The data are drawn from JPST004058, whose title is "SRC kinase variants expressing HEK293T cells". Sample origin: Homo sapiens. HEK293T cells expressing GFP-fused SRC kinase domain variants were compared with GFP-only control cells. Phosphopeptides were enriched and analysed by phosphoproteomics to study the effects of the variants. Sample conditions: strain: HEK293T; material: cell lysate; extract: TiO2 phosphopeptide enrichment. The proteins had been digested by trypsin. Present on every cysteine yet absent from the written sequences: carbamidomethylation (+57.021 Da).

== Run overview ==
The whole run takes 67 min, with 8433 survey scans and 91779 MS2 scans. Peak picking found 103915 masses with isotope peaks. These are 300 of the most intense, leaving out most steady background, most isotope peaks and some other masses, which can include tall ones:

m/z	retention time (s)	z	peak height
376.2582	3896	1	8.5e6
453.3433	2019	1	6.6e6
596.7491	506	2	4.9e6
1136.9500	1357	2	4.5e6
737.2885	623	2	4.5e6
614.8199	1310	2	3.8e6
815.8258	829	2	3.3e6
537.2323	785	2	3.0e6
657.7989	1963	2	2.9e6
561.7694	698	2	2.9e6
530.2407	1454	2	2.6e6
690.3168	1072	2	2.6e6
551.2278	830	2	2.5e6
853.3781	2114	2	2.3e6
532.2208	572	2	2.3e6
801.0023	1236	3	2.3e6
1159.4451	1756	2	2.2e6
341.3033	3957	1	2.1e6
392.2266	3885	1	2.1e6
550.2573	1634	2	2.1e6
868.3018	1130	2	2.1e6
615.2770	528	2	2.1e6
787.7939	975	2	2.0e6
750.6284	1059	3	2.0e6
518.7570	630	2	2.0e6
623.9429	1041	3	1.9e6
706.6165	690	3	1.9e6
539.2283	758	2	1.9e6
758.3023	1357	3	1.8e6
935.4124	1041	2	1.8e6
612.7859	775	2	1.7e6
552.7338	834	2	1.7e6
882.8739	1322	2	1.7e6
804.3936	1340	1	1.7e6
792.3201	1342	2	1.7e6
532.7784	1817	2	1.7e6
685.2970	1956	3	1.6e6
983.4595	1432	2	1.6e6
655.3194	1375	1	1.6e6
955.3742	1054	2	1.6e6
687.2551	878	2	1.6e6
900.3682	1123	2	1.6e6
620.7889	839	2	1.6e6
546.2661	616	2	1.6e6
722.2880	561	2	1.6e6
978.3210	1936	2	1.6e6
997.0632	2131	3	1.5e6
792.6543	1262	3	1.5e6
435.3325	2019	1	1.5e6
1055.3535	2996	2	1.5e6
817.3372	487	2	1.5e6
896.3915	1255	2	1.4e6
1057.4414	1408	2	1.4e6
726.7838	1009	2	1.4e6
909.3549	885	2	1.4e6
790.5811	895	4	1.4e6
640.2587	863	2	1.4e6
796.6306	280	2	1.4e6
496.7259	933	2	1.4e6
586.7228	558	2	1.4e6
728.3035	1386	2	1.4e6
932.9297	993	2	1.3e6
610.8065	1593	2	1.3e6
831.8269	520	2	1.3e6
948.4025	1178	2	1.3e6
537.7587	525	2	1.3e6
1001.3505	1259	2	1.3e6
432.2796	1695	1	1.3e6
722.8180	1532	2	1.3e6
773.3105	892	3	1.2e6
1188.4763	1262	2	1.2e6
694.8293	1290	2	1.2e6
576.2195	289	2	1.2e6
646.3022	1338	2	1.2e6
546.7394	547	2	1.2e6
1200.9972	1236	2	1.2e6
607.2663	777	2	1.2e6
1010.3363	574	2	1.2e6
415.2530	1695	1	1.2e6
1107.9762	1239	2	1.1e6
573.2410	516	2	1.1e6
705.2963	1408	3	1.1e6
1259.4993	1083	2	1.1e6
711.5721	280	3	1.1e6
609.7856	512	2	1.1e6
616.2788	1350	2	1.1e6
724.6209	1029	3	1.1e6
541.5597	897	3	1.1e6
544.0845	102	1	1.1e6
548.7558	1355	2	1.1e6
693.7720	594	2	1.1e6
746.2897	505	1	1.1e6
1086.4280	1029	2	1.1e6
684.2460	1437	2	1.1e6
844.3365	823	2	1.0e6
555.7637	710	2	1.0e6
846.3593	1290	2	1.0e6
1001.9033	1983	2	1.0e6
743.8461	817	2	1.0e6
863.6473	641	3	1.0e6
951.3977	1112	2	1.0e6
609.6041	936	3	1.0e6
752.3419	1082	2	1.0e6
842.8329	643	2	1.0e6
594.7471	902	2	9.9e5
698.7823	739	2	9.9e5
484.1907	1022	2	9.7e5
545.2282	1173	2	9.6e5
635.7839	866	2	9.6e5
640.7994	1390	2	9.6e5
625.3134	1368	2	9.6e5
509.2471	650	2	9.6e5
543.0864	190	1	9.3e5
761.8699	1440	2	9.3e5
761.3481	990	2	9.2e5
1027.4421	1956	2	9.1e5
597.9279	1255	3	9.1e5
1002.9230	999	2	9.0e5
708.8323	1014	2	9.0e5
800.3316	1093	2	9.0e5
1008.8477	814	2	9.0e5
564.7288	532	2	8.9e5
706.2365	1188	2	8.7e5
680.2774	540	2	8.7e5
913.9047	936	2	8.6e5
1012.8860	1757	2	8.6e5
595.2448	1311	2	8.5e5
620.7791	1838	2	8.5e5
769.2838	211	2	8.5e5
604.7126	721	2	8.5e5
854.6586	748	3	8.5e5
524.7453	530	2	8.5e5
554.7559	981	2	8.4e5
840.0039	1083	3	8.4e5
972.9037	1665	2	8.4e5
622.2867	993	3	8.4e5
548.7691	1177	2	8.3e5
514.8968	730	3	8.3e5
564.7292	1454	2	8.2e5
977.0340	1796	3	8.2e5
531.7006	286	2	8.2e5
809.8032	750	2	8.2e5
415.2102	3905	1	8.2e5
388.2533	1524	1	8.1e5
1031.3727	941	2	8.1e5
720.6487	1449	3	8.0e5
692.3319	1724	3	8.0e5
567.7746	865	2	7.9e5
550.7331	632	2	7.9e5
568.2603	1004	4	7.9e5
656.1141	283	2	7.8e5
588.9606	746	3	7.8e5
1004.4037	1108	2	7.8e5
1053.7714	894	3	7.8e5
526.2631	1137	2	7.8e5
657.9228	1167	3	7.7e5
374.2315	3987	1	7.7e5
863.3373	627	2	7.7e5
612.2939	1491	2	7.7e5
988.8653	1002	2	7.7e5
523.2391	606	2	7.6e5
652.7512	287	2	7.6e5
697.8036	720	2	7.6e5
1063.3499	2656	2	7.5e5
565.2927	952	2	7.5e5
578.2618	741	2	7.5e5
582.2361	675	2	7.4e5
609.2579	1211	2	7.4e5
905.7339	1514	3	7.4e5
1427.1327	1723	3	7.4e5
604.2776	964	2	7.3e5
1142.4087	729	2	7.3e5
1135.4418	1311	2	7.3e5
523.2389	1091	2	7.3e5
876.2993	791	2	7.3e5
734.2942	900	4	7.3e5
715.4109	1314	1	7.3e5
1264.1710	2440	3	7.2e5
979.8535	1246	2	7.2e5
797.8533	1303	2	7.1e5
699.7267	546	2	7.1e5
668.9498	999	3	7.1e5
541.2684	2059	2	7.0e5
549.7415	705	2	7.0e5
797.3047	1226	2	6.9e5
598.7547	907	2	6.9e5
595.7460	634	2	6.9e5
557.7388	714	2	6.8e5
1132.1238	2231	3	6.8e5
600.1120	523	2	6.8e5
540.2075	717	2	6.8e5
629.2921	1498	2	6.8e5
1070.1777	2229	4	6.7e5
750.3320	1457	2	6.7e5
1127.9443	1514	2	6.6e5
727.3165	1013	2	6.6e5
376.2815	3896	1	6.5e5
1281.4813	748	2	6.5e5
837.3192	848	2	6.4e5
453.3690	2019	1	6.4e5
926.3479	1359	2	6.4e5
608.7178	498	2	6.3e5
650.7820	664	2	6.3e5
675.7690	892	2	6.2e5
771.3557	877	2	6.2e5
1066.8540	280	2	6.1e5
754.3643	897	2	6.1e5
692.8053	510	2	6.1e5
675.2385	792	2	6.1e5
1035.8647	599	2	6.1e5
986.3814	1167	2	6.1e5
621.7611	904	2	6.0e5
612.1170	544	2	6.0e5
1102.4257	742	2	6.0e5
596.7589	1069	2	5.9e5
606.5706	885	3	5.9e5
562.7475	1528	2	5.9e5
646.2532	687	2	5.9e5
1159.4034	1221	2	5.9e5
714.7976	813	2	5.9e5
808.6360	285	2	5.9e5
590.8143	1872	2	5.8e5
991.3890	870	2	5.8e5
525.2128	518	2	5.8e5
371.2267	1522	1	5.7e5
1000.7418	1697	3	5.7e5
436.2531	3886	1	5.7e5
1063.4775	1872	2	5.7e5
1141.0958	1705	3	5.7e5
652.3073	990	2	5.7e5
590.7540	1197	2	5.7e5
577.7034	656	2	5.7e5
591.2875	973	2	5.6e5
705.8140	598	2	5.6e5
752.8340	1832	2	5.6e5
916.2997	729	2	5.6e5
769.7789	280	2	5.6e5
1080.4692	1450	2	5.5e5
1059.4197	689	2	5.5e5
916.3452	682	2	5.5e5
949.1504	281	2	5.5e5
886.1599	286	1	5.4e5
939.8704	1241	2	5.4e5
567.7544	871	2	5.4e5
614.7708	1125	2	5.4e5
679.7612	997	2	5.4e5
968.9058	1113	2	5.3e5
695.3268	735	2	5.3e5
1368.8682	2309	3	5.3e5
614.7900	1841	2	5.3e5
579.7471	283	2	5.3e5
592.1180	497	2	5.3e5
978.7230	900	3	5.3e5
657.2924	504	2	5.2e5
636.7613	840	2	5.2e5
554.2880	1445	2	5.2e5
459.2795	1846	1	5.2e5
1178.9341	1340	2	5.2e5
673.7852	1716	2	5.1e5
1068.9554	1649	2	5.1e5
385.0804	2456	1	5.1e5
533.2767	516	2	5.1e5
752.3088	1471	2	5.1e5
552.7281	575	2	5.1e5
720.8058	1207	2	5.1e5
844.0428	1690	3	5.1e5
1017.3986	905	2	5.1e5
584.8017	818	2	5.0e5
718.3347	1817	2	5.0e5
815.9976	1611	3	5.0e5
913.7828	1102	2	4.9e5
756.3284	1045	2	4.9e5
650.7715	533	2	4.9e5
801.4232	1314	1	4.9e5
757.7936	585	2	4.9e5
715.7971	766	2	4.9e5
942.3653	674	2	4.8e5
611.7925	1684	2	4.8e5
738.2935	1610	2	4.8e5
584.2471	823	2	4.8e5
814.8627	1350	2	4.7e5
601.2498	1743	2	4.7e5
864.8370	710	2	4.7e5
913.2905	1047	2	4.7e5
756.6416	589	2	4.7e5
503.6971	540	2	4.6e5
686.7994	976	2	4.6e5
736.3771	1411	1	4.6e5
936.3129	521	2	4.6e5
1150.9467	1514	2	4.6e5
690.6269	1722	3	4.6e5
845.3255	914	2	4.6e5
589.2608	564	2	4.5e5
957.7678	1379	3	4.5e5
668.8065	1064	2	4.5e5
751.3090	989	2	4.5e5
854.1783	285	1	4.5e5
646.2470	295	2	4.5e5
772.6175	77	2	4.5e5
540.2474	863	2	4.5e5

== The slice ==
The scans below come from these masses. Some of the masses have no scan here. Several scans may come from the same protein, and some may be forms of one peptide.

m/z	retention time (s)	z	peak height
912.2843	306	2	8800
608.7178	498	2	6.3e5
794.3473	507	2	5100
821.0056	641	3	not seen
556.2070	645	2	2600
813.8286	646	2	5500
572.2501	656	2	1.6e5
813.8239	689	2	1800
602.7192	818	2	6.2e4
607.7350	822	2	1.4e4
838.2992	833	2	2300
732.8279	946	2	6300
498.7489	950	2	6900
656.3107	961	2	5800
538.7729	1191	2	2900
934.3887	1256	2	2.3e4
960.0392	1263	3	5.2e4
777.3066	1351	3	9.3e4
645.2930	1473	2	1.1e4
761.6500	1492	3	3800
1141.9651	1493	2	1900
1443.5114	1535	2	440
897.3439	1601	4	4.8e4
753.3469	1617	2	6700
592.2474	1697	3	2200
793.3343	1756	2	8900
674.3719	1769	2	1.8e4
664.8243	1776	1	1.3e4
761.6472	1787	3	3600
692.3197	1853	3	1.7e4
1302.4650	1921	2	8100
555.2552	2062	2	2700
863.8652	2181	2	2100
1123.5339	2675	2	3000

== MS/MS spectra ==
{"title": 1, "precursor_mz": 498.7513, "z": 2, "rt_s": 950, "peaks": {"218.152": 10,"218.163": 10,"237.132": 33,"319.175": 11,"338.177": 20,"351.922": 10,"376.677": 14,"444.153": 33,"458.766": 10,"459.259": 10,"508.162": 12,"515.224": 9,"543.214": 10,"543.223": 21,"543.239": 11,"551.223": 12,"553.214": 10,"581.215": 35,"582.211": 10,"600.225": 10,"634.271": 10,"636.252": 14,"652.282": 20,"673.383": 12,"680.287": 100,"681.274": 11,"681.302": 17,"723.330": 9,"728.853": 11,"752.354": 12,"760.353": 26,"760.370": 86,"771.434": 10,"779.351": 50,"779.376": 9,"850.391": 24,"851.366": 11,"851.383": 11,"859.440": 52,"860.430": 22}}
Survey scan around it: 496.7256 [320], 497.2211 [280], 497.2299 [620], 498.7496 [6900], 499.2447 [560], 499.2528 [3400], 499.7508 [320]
Peak labels:
218.152 y2 +AK
760.370 y6
859.440 y7 +V
237.132 b2 +HV
581.215 b4 +TY[+79.9663]
680.287 b5 +V
779.351 b6 +V
850.391 b7 +A
444.153 VTY[+79.9663] internal
543.223 VTY[+79.9663]V internal
Likeliest peptide: HVTY[+79.9663]VVAK [high, 99%]

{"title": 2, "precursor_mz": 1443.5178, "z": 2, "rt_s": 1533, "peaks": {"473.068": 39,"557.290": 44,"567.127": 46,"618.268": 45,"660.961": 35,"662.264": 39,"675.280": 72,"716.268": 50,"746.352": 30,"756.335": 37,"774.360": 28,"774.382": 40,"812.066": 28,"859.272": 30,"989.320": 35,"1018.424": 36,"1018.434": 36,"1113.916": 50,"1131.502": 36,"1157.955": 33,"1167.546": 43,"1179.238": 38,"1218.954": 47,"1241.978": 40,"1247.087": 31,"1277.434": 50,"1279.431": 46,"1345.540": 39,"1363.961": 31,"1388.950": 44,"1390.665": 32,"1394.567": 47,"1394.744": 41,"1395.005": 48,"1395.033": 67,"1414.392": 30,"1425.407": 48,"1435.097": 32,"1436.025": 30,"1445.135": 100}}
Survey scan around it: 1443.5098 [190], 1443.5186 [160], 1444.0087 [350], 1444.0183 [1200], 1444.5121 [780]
Peak labels:
859.272 y7
675.280 b6
774.360 b7 +V
1131.502 b10 +ENN
1113.916 y19-H3PO4 2+
756.335 b7-H2O
746.352 a7
Likeliest peptide: TEDESLVENNDNIDET[+79.9663]EGS[+79.9663]EEDDK [low, 60%]

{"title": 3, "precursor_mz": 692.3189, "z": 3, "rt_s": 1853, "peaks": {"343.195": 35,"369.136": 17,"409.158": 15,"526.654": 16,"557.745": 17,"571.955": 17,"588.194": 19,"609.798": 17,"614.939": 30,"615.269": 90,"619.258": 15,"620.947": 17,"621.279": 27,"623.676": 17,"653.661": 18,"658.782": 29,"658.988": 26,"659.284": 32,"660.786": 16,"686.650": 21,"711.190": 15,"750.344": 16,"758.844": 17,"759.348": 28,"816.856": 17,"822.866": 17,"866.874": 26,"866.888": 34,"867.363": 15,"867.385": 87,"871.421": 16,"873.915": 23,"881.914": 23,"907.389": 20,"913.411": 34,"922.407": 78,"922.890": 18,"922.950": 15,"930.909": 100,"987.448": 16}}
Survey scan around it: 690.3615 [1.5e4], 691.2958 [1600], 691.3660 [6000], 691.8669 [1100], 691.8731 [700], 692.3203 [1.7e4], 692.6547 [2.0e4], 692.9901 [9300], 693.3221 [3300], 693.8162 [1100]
Peak labels:
557.745 y8 2+
658.782 y10 2+ +DS
758.844 y12 2+ +SI
866.874 y14 2+ +TD
930.909 y15 2+ +Q
987.448 y16 2+ +L
343.195 b3 +TLQ
609.798 y10-H3PO4 2+
881.914 y15-H3PO4 2+
922.407 y15-NH3 2+
686.650 parent-NH3 3+
659.284 y10 2+ isotope
759.348 y12 2+ isotope
Likeliest peptide: TLQTDSIDSFETQRT[+79.9663]PR [low, 60%]; alternatively TLQTDSIDS[+79.9663]FETQRTPR [very low, 20%]; alternatively TLQTDSIDSFET[+79.9663]QRTPR [very low, 10%]

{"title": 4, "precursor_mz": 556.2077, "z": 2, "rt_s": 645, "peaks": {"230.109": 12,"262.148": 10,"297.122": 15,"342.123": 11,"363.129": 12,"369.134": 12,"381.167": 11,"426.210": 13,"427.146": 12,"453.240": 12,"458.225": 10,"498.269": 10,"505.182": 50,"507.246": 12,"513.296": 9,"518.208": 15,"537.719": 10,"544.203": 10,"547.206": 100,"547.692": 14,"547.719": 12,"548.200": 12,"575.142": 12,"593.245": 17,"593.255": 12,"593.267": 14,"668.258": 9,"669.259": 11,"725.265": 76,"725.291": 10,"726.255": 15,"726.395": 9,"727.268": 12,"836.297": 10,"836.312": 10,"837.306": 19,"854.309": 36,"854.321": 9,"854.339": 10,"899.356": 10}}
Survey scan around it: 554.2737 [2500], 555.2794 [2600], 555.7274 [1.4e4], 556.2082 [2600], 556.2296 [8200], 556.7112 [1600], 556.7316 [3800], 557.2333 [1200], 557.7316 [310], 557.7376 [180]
Peak labels:
262.148 y2 +SR
505.182 y3 +Y[+79.9663]
725.265 y5 +GY
854.309 y6 +E
836.297 y6-H2O
369.134 b3-H2O
427.146 b4-NH3
547.206 parent-H2O 2+
547.692 parent-NH3 2+
Likeliest peptide: QEEGYY[+79.9663]SR [fairly high, 95%]

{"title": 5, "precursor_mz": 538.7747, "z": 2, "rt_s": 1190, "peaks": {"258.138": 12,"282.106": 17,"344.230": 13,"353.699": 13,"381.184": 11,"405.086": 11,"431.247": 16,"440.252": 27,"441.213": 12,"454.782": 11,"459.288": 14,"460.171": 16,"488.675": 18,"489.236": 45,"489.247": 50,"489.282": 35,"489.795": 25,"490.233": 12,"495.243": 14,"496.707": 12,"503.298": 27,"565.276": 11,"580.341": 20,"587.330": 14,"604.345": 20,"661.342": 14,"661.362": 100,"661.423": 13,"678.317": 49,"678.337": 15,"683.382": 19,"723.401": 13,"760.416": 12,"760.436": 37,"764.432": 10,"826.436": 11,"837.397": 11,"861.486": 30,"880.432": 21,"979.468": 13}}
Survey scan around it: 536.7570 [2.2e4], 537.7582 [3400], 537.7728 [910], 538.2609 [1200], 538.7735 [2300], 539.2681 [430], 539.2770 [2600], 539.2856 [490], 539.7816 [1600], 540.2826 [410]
Peak labels:
678.317 y6
880.432 y8 +TT
489.236 y9 2+ +P
580.341 y6-H3PO4
381.184 y7-H2O 2+
440.252 y9-H3PO4 2+
Likeliest peptide: VPTTPAS[+79.9663]PVK [fairly high, 90%]
Likely interfering peptide: DTTVGTLSQR, 2+, precursor 539.28. Ions: y4 503.298, y5 604.345, y6 661.362, y7 760.436

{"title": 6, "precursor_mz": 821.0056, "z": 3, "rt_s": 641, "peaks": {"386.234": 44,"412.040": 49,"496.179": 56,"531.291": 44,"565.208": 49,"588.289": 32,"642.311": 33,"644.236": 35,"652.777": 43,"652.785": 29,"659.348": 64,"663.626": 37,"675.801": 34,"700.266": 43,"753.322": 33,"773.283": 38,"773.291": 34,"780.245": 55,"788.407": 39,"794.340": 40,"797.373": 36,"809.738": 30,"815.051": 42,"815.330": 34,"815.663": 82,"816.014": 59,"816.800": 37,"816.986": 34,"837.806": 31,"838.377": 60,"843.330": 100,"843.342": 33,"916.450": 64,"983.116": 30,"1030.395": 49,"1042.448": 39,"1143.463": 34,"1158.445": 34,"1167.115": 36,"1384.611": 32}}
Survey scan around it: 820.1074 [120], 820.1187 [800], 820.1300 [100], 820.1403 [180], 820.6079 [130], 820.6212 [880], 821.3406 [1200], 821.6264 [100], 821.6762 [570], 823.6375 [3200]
Peak labels:
531.291 y4
659.348 y5 +Q
916.450 y7 +EQ
1158.445 b11
644.236 b12 2+ +E
773.283 b14 2+ +EE
837.806 b15 2+ +E
815.330 parent-NH3 3+
815.663 parent-NH3 3+ isotope
Likeliest peptide: S[+79.9663]ASNGSKTDTEEEEEQQQQQK [very low, 35%]; alternatively SASNGS[+79.9663]KTDTEEEEEQQQQQK [very low, 20%]; alternatively SAS[+79.9663]NGSKTDTEEEEEQQQQQK [very low, 20%]; alternatively SASNGSKT[+79.9663]DTEEEEEQQQQQK [very low, 5%]

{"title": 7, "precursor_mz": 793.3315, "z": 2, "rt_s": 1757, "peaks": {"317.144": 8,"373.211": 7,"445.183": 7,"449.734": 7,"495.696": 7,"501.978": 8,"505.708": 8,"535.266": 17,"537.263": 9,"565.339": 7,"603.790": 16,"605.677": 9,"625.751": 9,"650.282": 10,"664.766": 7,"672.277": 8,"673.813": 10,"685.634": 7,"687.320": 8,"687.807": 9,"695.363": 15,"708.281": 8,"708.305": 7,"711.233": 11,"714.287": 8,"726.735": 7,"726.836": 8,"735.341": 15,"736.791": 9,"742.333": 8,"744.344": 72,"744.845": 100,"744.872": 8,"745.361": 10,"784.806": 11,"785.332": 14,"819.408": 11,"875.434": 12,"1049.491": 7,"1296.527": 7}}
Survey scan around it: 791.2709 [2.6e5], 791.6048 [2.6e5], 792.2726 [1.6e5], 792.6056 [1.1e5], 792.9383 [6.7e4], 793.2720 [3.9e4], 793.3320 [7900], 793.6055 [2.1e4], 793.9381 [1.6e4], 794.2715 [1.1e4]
Peak labels:
535.266 y4
875.434 y8
664.766 y13 2+
708.281 y14 2+ +S
736.791 y15 2+ +G
711.233 b8
687.807 y15-H3PO4 2+
744.344 parent-H3PO4 2+
744.845 parent-H3PO4 2+ isotope
Likeliest peptide: LGSGGS[+79.9663]GDGPSVSWSR [medium, 80%]; alternatively LGS[+79.9663]GGSGDGPSVSWSR [very low, 5%]

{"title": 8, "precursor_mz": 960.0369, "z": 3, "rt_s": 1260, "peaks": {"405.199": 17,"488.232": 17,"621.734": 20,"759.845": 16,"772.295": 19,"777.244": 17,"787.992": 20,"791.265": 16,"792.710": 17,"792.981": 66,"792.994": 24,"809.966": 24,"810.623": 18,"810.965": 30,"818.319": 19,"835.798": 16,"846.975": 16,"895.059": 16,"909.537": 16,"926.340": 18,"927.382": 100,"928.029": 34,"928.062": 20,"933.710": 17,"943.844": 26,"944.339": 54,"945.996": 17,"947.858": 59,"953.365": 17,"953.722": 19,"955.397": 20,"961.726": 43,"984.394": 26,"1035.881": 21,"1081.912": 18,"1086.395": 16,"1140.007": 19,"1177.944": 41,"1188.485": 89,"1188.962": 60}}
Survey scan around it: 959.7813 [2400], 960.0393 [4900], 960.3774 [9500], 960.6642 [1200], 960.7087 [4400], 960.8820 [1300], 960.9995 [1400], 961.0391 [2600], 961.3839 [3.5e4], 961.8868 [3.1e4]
Peak labels: -
Likeliest peptide: none found

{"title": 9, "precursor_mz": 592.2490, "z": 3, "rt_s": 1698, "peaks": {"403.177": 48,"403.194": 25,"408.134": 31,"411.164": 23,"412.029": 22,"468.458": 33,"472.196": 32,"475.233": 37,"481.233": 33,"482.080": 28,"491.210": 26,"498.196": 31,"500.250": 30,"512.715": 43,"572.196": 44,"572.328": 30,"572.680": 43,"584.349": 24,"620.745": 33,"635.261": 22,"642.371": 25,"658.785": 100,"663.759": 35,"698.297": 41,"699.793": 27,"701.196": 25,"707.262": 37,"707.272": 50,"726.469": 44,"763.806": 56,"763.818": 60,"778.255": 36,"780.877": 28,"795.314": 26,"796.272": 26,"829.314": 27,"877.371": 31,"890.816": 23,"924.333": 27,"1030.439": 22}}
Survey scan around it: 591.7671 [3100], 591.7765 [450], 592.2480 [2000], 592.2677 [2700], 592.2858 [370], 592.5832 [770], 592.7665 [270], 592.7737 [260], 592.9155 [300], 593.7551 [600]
Peak labels:
411.164 y3 +S[+79.9663]PK
498.196 y4 +S
635.261 y5 +H
924.333 y7 +EC
663.759 y11 2+
707.272 y12 2+ +S
763.818 y13 2+ +I
778.255 y6-NH3
Likeliest peptide: TFISSVESECHSS[+79.9663]PK [fairly high, 85%]; alternatively TFISSVESECHS[+79.9663]SPK [very low, 10%]

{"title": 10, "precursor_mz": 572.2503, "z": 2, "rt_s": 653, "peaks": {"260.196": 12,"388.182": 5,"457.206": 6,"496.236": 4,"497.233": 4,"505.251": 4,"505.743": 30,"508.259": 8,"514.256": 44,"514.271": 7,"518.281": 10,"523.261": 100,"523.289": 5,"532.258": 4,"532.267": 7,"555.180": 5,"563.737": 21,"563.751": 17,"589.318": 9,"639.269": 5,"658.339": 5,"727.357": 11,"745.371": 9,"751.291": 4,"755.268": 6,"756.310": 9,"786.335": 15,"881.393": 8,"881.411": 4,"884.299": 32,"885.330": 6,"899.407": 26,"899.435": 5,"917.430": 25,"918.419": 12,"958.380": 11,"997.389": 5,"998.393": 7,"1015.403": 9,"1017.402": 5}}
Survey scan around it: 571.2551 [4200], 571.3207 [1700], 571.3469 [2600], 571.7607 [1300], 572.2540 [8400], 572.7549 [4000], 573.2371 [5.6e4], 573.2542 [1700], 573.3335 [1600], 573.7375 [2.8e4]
Peak labels:
260.196 y2 +LK
518.281 y4 +EE
589.318 y5 +A
756.310 y6 +S[+79.9663]
958.380 y8 +DS
1015.403 y9 +G
388.182 b4
555.180 b5 +S[+79.9663]
755.268 b7 +AE
884.299 b8 +E
997.389 b9 +L
658.339 y6-H3PO4
745.371 y7-H3PO4
917.430 y9-H3PO4
457.206 b5-H3PO4
786.335 b8-H3PO4
899.407 b9-H3PO4
523.261 parent-H3PO4 2+
563.737 parent-NH3 2+
Likeliest peptide: KGDSS[+79.9663]AEELK [high, 98%]

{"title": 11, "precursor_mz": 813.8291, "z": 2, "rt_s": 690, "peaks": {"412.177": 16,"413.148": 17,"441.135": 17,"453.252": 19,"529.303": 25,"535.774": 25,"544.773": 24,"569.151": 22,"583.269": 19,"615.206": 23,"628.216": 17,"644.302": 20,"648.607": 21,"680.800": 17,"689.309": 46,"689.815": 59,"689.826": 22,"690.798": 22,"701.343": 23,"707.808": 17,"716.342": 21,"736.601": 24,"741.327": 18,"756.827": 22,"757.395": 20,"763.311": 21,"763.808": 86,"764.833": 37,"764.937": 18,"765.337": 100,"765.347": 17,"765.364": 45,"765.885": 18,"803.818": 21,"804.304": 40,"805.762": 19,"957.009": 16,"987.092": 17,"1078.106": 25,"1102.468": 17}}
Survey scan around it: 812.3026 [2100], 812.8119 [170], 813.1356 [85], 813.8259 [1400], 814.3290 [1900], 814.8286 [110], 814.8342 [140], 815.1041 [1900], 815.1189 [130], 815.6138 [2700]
Peak labels:
529.303 y4
441.135 b4
615.206 b6 +SS
765.337 y6-H2O
544.773 y11-H3PO4 2+
764.833 parent-H3PO4 2+
Likeliest peptide: S[+79.9663]SSVSSSAASS[+79.9663]PERK [very low, 30%]; alternatively S[+79.9663]SSVSSSAAS[+79.9663]SPERK [very low, 10%]; alternatively SSS[+79.9663]VSSSAASS[+79.9663]PERK [very low, 5%]

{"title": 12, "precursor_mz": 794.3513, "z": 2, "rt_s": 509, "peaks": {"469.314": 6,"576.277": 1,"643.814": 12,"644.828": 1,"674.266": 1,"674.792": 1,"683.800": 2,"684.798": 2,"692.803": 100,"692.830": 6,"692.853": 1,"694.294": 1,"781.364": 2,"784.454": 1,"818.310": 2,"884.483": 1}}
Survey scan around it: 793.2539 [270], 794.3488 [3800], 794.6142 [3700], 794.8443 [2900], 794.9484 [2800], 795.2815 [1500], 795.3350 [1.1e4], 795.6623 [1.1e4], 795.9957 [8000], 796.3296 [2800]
Peak labels: -
Likeliest peptide: no confident match

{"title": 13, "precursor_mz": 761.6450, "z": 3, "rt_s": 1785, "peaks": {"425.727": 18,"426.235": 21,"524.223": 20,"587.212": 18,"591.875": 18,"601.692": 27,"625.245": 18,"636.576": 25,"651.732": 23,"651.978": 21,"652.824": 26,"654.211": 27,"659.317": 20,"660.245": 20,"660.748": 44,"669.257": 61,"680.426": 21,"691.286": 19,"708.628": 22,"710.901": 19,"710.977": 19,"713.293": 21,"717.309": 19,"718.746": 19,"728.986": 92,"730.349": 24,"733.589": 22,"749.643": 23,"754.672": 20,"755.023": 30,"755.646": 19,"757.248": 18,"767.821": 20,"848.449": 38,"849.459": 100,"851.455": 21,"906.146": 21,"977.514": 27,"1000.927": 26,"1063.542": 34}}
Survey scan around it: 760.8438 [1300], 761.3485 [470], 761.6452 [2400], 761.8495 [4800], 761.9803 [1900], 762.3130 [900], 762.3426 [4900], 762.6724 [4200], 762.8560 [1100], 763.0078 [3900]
Peak labels:
848.449 y7
1063.542 y10 +SGA
652.824 y13 2+ +PGS
654.211 b12 2+
601.692 b11-H2O 2+
669.257 b14-H3PO4 2+
728.986 parent-H3PO4 3+
755.646 parent-H2O 3+
Likeliest peptide: S[+79.9663]KSQDADS[+79.9663]PGSSGAPENLTFK [very low, 30%]; alternatively SKS[+79.9663]QDADS[+79.9663]PGSSGAPENLTFK [very low, 15%]; alternatively S[+79.9663]KS[+79.9663]QDADSPGSSGAPENLTFK [very low, 5%]; alternatively SKSQDADS[+79.9663]PGS[+79.9663]SGAPENLTFK [very low, 5%]

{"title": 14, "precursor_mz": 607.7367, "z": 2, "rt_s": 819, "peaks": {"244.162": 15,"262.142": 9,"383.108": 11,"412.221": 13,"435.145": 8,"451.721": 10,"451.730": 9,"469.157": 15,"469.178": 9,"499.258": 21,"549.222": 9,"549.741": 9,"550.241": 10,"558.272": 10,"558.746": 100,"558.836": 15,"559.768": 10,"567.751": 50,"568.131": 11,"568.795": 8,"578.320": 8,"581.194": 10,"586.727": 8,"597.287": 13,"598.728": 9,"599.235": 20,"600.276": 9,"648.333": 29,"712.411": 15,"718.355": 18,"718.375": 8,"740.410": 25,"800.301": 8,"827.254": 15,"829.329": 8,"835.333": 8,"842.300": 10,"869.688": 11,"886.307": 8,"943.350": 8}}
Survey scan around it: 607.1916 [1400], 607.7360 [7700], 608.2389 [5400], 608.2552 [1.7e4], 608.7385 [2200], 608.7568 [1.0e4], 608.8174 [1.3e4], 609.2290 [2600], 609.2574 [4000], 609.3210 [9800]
Peak labels:
244.162 y2 +PK
648.333 y6
827.254 b5
383.108 b2-NH3
469.157 b3-H3PO4
558.746 parent-H3PO4 2+
598.728 parent-H2O 2+
Likeliest peptide: Y[+79.9663]RS[+79.9663]PYSGPK [fairly high, 85%]

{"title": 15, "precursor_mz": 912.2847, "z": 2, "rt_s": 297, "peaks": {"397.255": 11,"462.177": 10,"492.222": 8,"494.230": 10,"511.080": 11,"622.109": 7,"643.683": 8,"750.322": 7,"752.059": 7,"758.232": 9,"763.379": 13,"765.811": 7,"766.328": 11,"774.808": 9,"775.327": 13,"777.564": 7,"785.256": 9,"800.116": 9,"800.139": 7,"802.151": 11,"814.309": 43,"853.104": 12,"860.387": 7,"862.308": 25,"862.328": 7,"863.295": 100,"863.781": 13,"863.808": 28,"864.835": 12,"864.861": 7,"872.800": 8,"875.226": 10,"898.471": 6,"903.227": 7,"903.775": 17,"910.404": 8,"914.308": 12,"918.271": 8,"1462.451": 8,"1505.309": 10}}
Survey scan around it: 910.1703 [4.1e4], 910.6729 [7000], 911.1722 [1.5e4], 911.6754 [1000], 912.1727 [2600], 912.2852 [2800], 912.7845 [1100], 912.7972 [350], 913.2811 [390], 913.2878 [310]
Peak labels:
492.222 y4
750.322 y6 +EE
862.328 y7-NH3
863.295 parent-H3PO4 2+
903.775 parent-NH3 2+
Likeliest peptide: KAES[+79.9663]S[+79.9663]S[+79.9663]DEEEESEK [very low, 35%]

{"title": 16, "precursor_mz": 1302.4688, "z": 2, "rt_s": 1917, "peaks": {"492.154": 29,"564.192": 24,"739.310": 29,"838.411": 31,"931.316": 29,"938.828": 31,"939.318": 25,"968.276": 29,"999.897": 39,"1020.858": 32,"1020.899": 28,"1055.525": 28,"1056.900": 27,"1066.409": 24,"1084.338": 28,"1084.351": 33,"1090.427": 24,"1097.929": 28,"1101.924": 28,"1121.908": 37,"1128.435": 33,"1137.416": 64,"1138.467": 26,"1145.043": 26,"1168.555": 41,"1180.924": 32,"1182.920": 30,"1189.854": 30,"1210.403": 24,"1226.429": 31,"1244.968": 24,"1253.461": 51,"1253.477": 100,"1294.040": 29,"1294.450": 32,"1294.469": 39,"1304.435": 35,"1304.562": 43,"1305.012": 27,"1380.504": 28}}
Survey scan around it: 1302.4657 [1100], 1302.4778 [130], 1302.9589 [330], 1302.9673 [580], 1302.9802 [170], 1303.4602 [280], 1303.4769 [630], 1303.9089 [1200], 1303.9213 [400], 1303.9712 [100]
Peak labels:
1056.900 y18 2+
1244.968 y21 2+ +ESC
1084.351 b9
1226.429 b11 +AA
1253.477 parent-H3PO4 2+
Likeliest peptide: DESCYDNAEAAFS[+79.9663]DDEEDLNSK [very low, 30%]; alternatively DESCYDNAEAAFSDDEEDLNS[+79.9663]K [very low, 30%]

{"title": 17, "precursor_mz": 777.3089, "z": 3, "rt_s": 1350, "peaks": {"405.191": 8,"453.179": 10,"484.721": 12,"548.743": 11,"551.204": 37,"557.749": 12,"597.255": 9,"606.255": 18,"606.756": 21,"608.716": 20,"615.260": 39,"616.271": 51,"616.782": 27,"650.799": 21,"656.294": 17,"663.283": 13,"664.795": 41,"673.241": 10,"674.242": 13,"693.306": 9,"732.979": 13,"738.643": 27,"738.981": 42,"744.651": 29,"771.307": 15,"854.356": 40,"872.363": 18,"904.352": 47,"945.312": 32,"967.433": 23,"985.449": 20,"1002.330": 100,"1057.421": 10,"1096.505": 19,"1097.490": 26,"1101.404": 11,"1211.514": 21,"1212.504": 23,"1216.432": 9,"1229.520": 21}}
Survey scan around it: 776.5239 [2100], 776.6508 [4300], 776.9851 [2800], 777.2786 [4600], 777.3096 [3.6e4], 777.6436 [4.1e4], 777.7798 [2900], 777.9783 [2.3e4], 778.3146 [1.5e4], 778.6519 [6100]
Peak labels: -
Likeliest peptide: unassigned

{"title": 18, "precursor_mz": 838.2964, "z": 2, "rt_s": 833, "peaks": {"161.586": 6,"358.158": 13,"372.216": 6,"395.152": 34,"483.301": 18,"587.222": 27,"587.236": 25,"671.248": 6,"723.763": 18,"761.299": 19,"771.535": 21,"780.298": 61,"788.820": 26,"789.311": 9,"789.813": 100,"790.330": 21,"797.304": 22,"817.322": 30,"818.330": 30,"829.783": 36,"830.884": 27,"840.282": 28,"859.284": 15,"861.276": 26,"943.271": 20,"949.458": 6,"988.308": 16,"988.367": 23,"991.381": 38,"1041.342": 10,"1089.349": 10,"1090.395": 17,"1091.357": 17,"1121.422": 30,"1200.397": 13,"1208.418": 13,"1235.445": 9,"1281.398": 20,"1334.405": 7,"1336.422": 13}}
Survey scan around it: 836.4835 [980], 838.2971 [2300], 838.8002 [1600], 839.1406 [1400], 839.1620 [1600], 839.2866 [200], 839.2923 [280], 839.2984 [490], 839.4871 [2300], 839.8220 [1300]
Peak labels:
859.284 y7
988.308 y8 +E
1089.349 y9 +T
723.763 y12 2+ +IDE
587.236 b5
817.322 b7 +TE
1041.342 b9 +GS[+79.9663]
761.299 y7-H3PO4
991.381 y9-H3PO4
1200.397 y10-H2O
1235.445 y11-H3PO4
671.248 b6-NH3
1281.398 b11-H2O
789.311 parent-H3PO4 2+
829.783 parent-NH3 2+
818.330 b7 isotope
Likeliest peptide: DNIDETEGS[+79.9663]EEDDK [medium, 80%]

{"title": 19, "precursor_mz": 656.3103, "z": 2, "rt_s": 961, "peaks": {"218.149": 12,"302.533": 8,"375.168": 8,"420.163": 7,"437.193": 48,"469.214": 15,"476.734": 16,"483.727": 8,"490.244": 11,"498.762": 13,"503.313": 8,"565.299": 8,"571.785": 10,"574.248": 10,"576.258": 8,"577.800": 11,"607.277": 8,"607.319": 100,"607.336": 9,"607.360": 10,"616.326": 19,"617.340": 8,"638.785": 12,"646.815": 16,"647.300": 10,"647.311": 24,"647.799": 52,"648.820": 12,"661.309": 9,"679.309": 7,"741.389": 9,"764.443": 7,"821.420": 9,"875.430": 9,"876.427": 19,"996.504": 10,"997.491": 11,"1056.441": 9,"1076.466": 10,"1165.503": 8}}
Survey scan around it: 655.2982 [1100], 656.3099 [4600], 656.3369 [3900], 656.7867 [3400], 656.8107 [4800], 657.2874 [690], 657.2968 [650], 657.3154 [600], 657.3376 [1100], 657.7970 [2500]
Peak labels:
218.149 y2 +AK
679.309 y6
875.430 y8 +PV
1056.441 y9 +T[+79.9663]
437.193 b3 +VRT[+79.9663]
1165.503 b10
661.309 y6-H2O
420.163 b3-NH3
996.504 b9-H3PO4
1076.466 b9-H2O
574.248 b10-H2O 2+
607.319 parent-H3PO4 2+
647.300 parent-H2O 2+
647.799 parent-NH3 2+
Likeliest peptide: VRT[+79.9663]PVMNSEAK [high, 99%]

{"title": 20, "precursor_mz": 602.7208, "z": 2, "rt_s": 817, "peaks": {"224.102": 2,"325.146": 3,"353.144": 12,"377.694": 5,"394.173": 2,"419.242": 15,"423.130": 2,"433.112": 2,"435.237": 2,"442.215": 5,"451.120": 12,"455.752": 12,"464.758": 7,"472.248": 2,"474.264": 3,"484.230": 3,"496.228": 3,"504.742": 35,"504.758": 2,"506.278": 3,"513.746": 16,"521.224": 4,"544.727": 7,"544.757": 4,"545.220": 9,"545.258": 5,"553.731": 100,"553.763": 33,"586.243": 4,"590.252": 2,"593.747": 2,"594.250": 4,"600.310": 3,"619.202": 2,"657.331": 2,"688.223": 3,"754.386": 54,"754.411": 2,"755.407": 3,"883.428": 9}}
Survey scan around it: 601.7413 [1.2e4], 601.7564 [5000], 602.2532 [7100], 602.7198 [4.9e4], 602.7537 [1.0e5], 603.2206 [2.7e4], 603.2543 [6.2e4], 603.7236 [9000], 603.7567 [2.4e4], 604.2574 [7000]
Peak labels:
419.242 y3 +PFR
586.243 y4 +S[+79.9663]
619.202 b4
521.224 b4-H3PO4
688.223 b5-H3PO4
553.731 parent-H3PO4 2+
Likeliest peptide: S[+79.9663]RS[+79.9663]KS[+79.9663]PFR [very low, 30%]

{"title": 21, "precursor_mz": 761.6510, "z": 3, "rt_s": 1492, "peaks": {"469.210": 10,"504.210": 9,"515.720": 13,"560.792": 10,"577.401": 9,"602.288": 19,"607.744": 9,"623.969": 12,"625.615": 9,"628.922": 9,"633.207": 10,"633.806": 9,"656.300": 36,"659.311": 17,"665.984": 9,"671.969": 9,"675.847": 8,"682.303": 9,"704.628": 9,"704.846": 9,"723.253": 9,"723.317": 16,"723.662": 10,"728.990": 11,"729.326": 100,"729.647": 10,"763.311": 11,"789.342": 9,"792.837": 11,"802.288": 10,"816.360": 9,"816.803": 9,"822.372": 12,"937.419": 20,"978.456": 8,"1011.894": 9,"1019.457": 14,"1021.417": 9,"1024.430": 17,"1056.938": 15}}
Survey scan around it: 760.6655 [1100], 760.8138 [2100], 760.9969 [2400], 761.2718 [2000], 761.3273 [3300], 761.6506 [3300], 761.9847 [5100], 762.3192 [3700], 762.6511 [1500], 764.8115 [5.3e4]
Peak labels:
602.288 y5
659.311 y6 +G
822.372 y7 +Y
1024.430 y9 +SD
789.342 y14 2+
704.628 y20 3+
504.210 y9-NH3 2+
682.303 b15-H3PO4 2+
728.990 parent-H3PO4 3+
Likeliest peptide: GNAS[+79.9663]PGAATHDSLSDYGPQDSR [fairly high, 90%]

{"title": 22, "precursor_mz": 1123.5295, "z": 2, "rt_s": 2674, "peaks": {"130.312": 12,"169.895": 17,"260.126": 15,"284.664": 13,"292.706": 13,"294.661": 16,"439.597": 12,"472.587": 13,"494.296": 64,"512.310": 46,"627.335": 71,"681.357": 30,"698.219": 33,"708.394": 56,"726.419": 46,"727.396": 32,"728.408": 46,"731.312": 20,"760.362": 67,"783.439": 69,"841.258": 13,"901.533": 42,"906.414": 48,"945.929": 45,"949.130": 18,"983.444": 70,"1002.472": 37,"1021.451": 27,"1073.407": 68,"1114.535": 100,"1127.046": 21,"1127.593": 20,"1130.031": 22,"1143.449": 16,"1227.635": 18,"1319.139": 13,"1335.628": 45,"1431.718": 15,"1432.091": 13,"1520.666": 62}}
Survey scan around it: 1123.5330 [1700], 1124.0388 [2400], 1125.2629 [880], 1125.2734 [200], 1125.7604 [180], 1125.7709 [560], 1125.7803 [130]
Peak labels:
494.296 y4
1520.666 y13
945.929 y17 2+
1002.472 y18 2+ +L
512.310 b5
627.335 b6 +D
708.394 b7-H2O
1114.535 parent-H2O 2+
Likeliest peptide: EILVGDVGQTVDDPY[+79.9663]ATFVK [medium, 80%]; alternatively EILVGDVGQT[+79.9663]VDDPYATFVK [very low, 10%]

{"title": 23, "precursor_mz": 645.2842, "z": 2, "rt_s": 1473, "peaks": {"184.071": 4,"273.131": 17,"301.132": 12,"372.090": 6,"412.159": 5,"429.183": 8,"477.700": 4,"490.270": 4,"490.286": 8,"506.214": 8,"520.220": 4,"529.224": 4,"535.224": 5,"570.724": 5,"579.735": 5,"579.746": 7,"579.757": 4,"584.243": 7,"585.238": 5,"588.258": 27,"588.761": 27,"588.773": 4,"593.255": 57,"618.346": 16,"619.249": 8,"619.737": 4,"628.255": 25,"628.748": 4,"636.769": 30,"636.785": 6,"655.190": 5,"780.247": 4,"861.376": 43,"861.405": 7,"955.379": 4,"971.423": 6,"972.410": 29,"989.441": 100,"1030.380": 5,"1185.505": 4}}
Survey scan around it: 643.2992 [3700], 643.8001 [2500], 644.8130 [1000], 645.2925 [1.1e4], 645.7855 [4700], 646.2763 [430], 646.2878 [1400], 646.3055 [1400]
Peak labels:
490.286 y4
618.346 y5 +Q
861.376 y6 +Y[+79.9663]
989.441 y7 +Q
588.258 y8 2+ +W
301.132 b2 +NW
429.183 b3 +Q
1030.380 b7
971.423 y7-H2O
972.410 y7-NH3
579.746 y8-NH3 2+
412.159 b3-NH3
655.190 b4-NH3
273.131 a2
636.769 parent-NH3 2+
588.761 y8 2+ isotope
Likeliest peptide: NWQY[+79.9663]QETIK [high, 99%]

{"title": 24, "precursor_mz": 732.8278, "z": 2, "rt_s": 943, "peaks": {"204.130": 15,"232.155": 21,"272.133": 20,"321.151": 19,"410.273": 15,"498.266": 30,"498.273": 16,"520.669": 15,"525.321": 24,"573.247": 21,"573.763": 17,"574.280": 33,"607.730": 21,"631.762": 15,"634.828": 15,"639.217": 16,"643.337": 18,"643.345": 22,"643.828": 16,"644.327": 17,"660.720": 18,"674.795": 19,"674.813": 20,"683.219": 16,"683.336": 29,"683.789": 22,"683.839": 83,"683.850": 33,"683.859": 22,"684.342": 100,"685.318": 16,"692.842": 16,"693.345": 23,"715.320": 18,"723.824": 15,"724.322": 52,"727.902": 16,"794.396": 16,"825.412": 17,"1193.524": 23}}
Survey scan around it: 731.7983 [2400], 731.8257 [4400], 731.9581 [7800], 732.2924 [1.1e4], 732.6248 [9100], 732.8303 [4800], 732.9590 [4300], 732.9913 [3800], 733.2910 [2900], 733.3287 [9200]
Peak labels:
574.280 y6
1193.524 y11
272.133 b2 +RD
683.839 parent-H3PO4 2+
723.824 parent-H2O 2+
724.322 parent-NH3 2+
684.342 parent-H3PO4 2+ isotope
Likeliest peptide: RDPLQNS[+79.9663]PGSEGK [low, 60%]

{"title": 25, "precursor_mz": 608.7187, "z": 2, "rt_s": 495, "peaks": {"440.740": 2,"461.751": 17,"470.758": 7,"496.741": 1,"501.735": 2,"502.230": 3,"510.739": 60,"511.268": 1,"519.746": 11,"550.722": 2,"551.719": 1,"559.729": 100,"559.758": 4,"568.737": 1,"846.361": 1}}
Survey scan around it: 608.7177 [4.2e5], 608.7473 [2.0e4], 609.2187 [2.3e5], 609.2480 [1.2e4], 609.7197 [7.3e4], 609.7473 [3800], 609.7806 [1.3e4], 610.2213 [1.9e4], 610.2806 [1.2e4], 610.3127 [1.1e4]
Peak labels: -
Likeliest peptide: no reliable match

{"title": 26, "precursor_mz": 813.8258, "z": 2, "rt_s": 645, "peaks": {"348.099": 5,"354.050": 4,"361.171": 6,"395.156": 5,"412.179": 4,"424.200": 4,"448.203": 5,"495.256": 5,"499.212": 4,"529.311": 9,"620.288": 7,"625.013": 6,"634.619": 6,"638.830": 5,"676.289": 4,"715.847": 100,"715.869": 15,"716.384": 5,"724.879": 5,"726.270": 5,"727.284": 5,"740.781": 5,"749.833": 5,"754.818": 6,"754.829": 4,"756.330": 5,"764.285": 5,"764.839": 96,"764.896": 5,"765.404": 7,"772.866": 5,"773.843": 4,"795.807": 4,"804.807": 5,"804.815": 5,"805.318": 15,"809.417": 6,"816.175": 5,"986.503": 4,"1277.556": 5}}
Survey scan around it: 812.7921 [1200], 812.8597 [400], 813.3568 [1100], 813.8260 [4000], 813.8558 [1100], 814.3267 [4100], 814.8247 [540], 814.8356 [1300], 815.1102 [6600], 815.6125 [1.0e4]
Peak labels:
529.311 y4
361.171 b4
448.203 b5 +S
740.781 b14 2+
764.839 parent-H3PO4 2+
804.815 parent-H2O 2+
805.318 parent-NH3 2+
Likeliest peptide: SSSVSSS[+79.9663]AASS[+79.9663]PERK [very low, 20%]; alternatively SSSVSSSAAS[+79.9663]S[+79.9663]PERK [very low, 20%]; alternatively SSSVSS[+79.9663]SAASS[+79.9663]PERK [very low, 15%]; alternatively SSSVS[+79.9663]SSAASS[+79.9663]PERK [very low, 5%]

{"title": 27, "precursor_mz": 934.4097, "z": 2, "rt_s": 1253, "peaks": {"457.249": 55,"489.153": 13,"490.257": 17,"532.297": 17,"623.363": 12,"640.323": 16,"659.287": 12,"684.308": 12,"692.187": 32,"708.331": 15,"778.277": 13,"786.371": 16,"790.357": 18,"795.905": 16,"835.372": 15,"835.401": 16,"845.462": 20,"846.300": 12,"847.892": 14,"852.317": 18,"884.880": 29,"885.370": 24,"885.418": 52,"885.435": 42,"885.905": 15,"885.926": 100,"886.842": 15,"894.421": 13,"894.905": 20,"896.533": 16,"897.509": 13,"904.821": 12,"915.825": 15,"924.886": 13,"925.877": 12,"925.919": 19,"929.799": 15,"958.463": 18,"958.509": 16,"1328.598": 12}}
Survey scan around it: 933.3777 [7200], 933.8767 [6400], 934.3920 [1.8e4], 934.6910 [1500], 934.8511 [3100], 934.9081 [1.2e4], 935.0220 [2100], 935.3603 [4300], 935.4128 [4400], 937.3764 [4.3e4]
Peak labels:
623.363 b7
790.357 b8 +S[+79.9663]
958.463 b10 +PA
1328.598 b14
885.418 parent-H3PO4 2+
925.877 parent-NH3 2+
885.926 parent-H3PO4 2+ isotope
Likeliest peptide: AGAPLGRS[+79.9663]PAPDSAS[+79.9663]PTR [low, 50%]; alternatively AGAPLGRS[+79.9663]PAPDSASPT[+79.9663]R [very low, 10%]

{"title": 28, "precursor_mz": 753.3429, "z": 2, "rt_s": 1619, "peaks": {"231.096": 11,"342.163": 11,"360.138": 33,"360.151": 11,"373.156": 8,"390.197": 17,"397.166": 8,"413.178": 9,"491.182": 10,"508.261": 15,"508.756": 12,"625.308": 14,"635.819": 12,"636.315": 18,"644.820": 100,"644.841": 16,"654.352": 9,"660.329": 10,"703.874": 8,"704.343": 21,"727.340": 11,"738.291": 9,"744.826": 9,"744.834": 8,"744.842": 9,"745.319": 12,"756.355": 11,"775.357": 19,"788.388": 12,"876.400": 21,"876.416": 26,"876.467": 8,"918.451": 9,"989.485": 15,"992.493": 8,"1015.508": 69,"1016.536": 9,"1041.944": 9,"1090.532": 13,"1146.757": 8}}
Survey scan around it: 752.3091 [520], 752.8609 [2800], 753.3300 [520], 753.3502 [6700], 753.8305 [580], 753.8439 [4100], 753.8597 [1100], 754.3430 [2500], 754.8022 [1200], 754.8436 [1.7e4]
Peak labels:
390.197 y3 +ENK
918.451 y8
1015.508 y9 +P
508.261 y9 2+
231.096 b2 +TE
360.138 b3 +E
491.182 b4 +M
744.826 parent-NH3 2+
Likeliest peptide: TEEMPNDSVLENK [fairly high, 90%]
Likely interfering peptide: TDPTTLTDEEINR, 2+, precursor 752.86. Ions: y5 660.329, y6 775.357, y7 876.400, y8 989.485, y9 1090.532

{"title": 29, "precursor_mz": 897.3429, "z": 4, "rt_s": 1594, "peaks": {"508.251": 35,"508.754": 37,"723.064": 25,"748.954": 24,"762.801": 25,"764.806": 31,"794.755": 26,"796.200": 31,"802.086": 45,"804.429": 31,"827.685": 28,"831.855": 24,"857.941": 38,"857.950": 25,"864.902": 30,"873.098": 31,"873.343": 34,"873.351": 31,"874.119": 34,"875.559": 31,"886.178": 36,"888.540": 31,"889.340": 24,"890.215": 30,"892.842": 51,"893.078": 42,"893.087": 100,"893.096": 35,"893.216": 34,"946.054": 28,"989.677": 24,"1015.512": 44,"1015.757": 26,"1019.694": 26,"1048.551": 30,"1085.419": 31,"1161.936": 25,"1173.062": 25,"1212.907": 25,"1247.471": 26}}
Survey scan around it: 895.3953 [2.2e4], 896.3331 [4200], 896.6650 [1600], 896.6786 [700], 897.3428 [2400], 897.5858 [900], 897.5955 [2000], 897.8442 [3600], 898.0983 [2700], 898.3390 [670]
Peak labels:
1015.512 y9
508.251 y9 2+
857.950 b21 3+
892.842 parent-H2O 4+
893.087 parent-NH3 4+
508.754 y9 2+ isotope
893.096 parent-H2O 4+ isotope
Likeliest peptide: EGEET[+79.9663]EGS[+79.9663]EEDDKENDKTEEMPNDSVLENK [very low, 25%]; alternatively EGEETEGS[+79.9663]EEDDKENDKT[+79.9663]EEMPNDSVLENK [very low, 20%]; alternatively EGEET[+79.9663]EGSEEDDKENDKT[+79.9663]EEMPNDSVLENK [very low, 15%]

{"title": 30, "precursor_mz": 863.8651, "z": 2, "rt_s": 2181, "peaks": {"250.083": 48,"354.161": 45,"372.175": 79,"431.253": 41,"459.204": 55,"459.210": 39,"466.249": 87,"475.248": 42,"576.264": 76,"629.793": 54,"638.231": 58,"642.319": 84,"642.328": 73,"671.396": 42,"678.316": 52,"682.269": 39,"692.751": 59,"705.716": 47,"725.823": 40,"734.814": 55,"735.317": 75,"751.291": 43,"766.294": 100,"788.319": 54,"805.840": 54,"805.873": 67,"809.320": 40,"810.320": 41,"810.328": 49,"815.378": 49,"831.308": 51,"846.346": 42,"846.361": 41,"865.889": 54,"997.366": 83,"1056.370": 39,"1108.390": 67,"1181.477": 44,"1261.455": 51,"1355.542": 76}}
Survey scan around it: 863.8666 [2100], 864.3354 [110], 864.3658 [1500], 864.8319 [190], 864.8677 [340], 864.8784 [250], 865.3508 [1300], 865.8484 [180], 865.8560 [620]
Peak labels:
642.328 y5
809.320 y6 +S[+79.9663]
1181.477 y10
1355.542 y12 +SS
734.814 y13 2+ +L
372.175 b3 +EEL
459.210 b4 +S
725.823 y13-H2O 2+
354.161 b3-H2O
735.317 y13 2+ isotope
810.320 y6 isotope
Likeliest peptide: EELSSGDSLS[+79.9663]PDPWK [fairly high, 90%]

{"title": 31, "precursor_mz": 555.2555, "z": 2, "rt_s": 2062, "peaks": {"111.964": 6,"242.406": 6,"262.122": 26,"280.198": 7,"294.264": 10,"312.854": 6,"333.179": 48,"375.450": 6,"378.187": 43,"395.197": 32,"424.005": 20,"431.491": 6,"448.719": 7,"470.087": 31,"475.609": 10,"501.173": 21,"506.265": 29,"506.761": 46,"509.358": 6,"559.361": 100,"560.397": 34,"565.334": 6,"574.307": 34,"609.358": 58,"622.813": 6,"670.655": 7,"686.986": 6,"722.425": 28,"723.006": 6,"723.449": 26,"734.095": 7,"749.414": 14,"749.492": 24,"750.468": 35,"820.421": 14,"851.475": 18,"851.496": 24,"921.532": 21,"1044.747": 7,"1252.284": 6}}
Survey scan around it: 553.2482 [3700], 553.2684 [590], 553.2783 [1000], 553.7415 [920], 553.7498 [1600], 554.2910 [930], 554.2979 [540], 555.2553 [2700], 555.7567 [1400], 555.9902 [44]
Peak labels:
395.197 y3 +GYR
722.425 y6 +ITI
501.173 b4
506.265 parent-H3PO4 2+
Likeliest peptide: SGY[+79.9663]ITIGYR [fairly high, 85%]

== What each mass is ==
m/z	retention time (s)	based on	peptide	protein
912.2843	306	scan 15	KAES[+79.9663]S[+79.9663]S[+79.9663]DEEEESEK (only a guess)	PHIP, if the peptide is right
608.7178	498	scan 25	unknown	-
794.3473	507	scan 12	unknown	-
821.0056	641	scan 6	S[+79.9663]ASNGSKTDTEEEEEQQQQQK (site uncertain)	TCF20
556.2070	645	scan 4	QEEGYY[+79.9663]SR	AFDN
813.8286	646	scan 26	SSSVSSS[+79.9663]AASS[+79.9663]PERK (only a guess)	PHIP, if the peptide is right
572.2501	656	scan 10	KGDSS[+79.9663]AEELK	RPL13
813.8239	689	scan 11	S[+79.9663]SSVSSSAASS[+79.9663]PERK (only a guess)	PHIP, if the peptide is right
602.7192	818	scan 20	S[+79.9663]RS[+79.9663]KS[+79.9663]PFR (only a guess)	RBM39, if the peptide is right
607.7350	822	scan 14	Y[+79.9663]RS[+79.9663]PYSGPK	RBM39
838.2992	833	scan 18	DNIDETEGS[+79.9663]EEDDK (uncertain)	a variant or close relative of NASP, if the peptide is right
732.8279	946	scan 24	RDPLQNS[+79.9663]PGSEGK (uncertain)	JADE1, if the peptide is right
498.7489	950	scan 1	HVTY[+79.9663]VVAK	FTSJ3
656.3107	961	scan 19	VRT[+79.9663]PVMNSEAK	WDR43
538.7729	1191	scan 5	VPTTPAS[+79.9663]PVK	JADE1
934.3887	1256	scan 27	AGAPLGRS[+79.9663]PAPDSAS[+79.9663]PTR (only a guess)	TBX2, if the peptide is right
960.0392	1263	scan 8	unknown	-
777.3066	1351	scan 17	unknown	-
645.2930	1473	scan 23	NWQY[+79.9663]QETIK	PSMD6
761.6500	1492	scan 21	GNAS[+79.9663]PGAATHDSLSDYGPQDSR	TCF20
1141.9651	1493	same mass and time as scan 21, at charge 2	GNAS[+79.9663]PGAATHDSLSDYGPQDSR	TCF20
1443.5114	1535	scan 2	TEDESLVENNDNIDET[+79.9663]EGS[+79.9663]EEDDK (uncertain)	a variant or close relative of NASP, if the peptide is right
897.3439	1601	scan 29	EGEET[+79.9663]EGS[+79.9663]EEDDKENDKTEEMPNDSVLENK (only a guess)	NASP, if the peptide is right
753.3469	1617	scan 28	TEEMPNDSVLENK	NASP
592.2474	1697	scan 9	TFISSVESECHSS[+79.9663]PK (site uncertain)	MASTL
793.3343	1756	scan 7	LGSGGS[+79.9663]GDGPSVSWSR (site uncertain)	CCDC61
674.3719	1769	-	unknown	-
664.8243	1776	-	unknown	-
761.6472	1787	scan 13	S[+79.9663]KSQDADS[+79.9663]PGSSGAPENLTFK (only a guess)	AFDN, if the peptide is right
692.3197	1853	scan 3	TLQTDSIDSFETQRT[+79.9663]PR (site uncertain)	RB1
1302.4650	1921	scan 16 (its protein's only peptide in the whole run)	DESCYDNAEAAFS[+79.9663]DDEEDLNSK (only a guess)	INTS3, if the peptide is right (rests on one peptide)
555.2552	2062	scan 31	SGY[+79.9663]ITIGYR	KCTD12
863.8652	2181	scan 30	EELSSGDSLS[+79.9663]PDPWK	AFDN
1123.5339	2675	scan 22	EILVGDVGQTVDDPY[+79.9663]ATFVK (site uncertain)	CFL1

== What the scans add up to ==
- Scans 4 and 30: 2 peptides of Afadin (AFDN, P55196). These scans cover residues 1503-1517 and 1652-1659 of its 1824 residues. Scan 13 may belong here too.
- Scans 6 and 21: 2 peptides of Transcription factor 20 (TCF20, Q9UGU0). These scans cover residues 963-984 and 1755-1775 of its 1960 residues.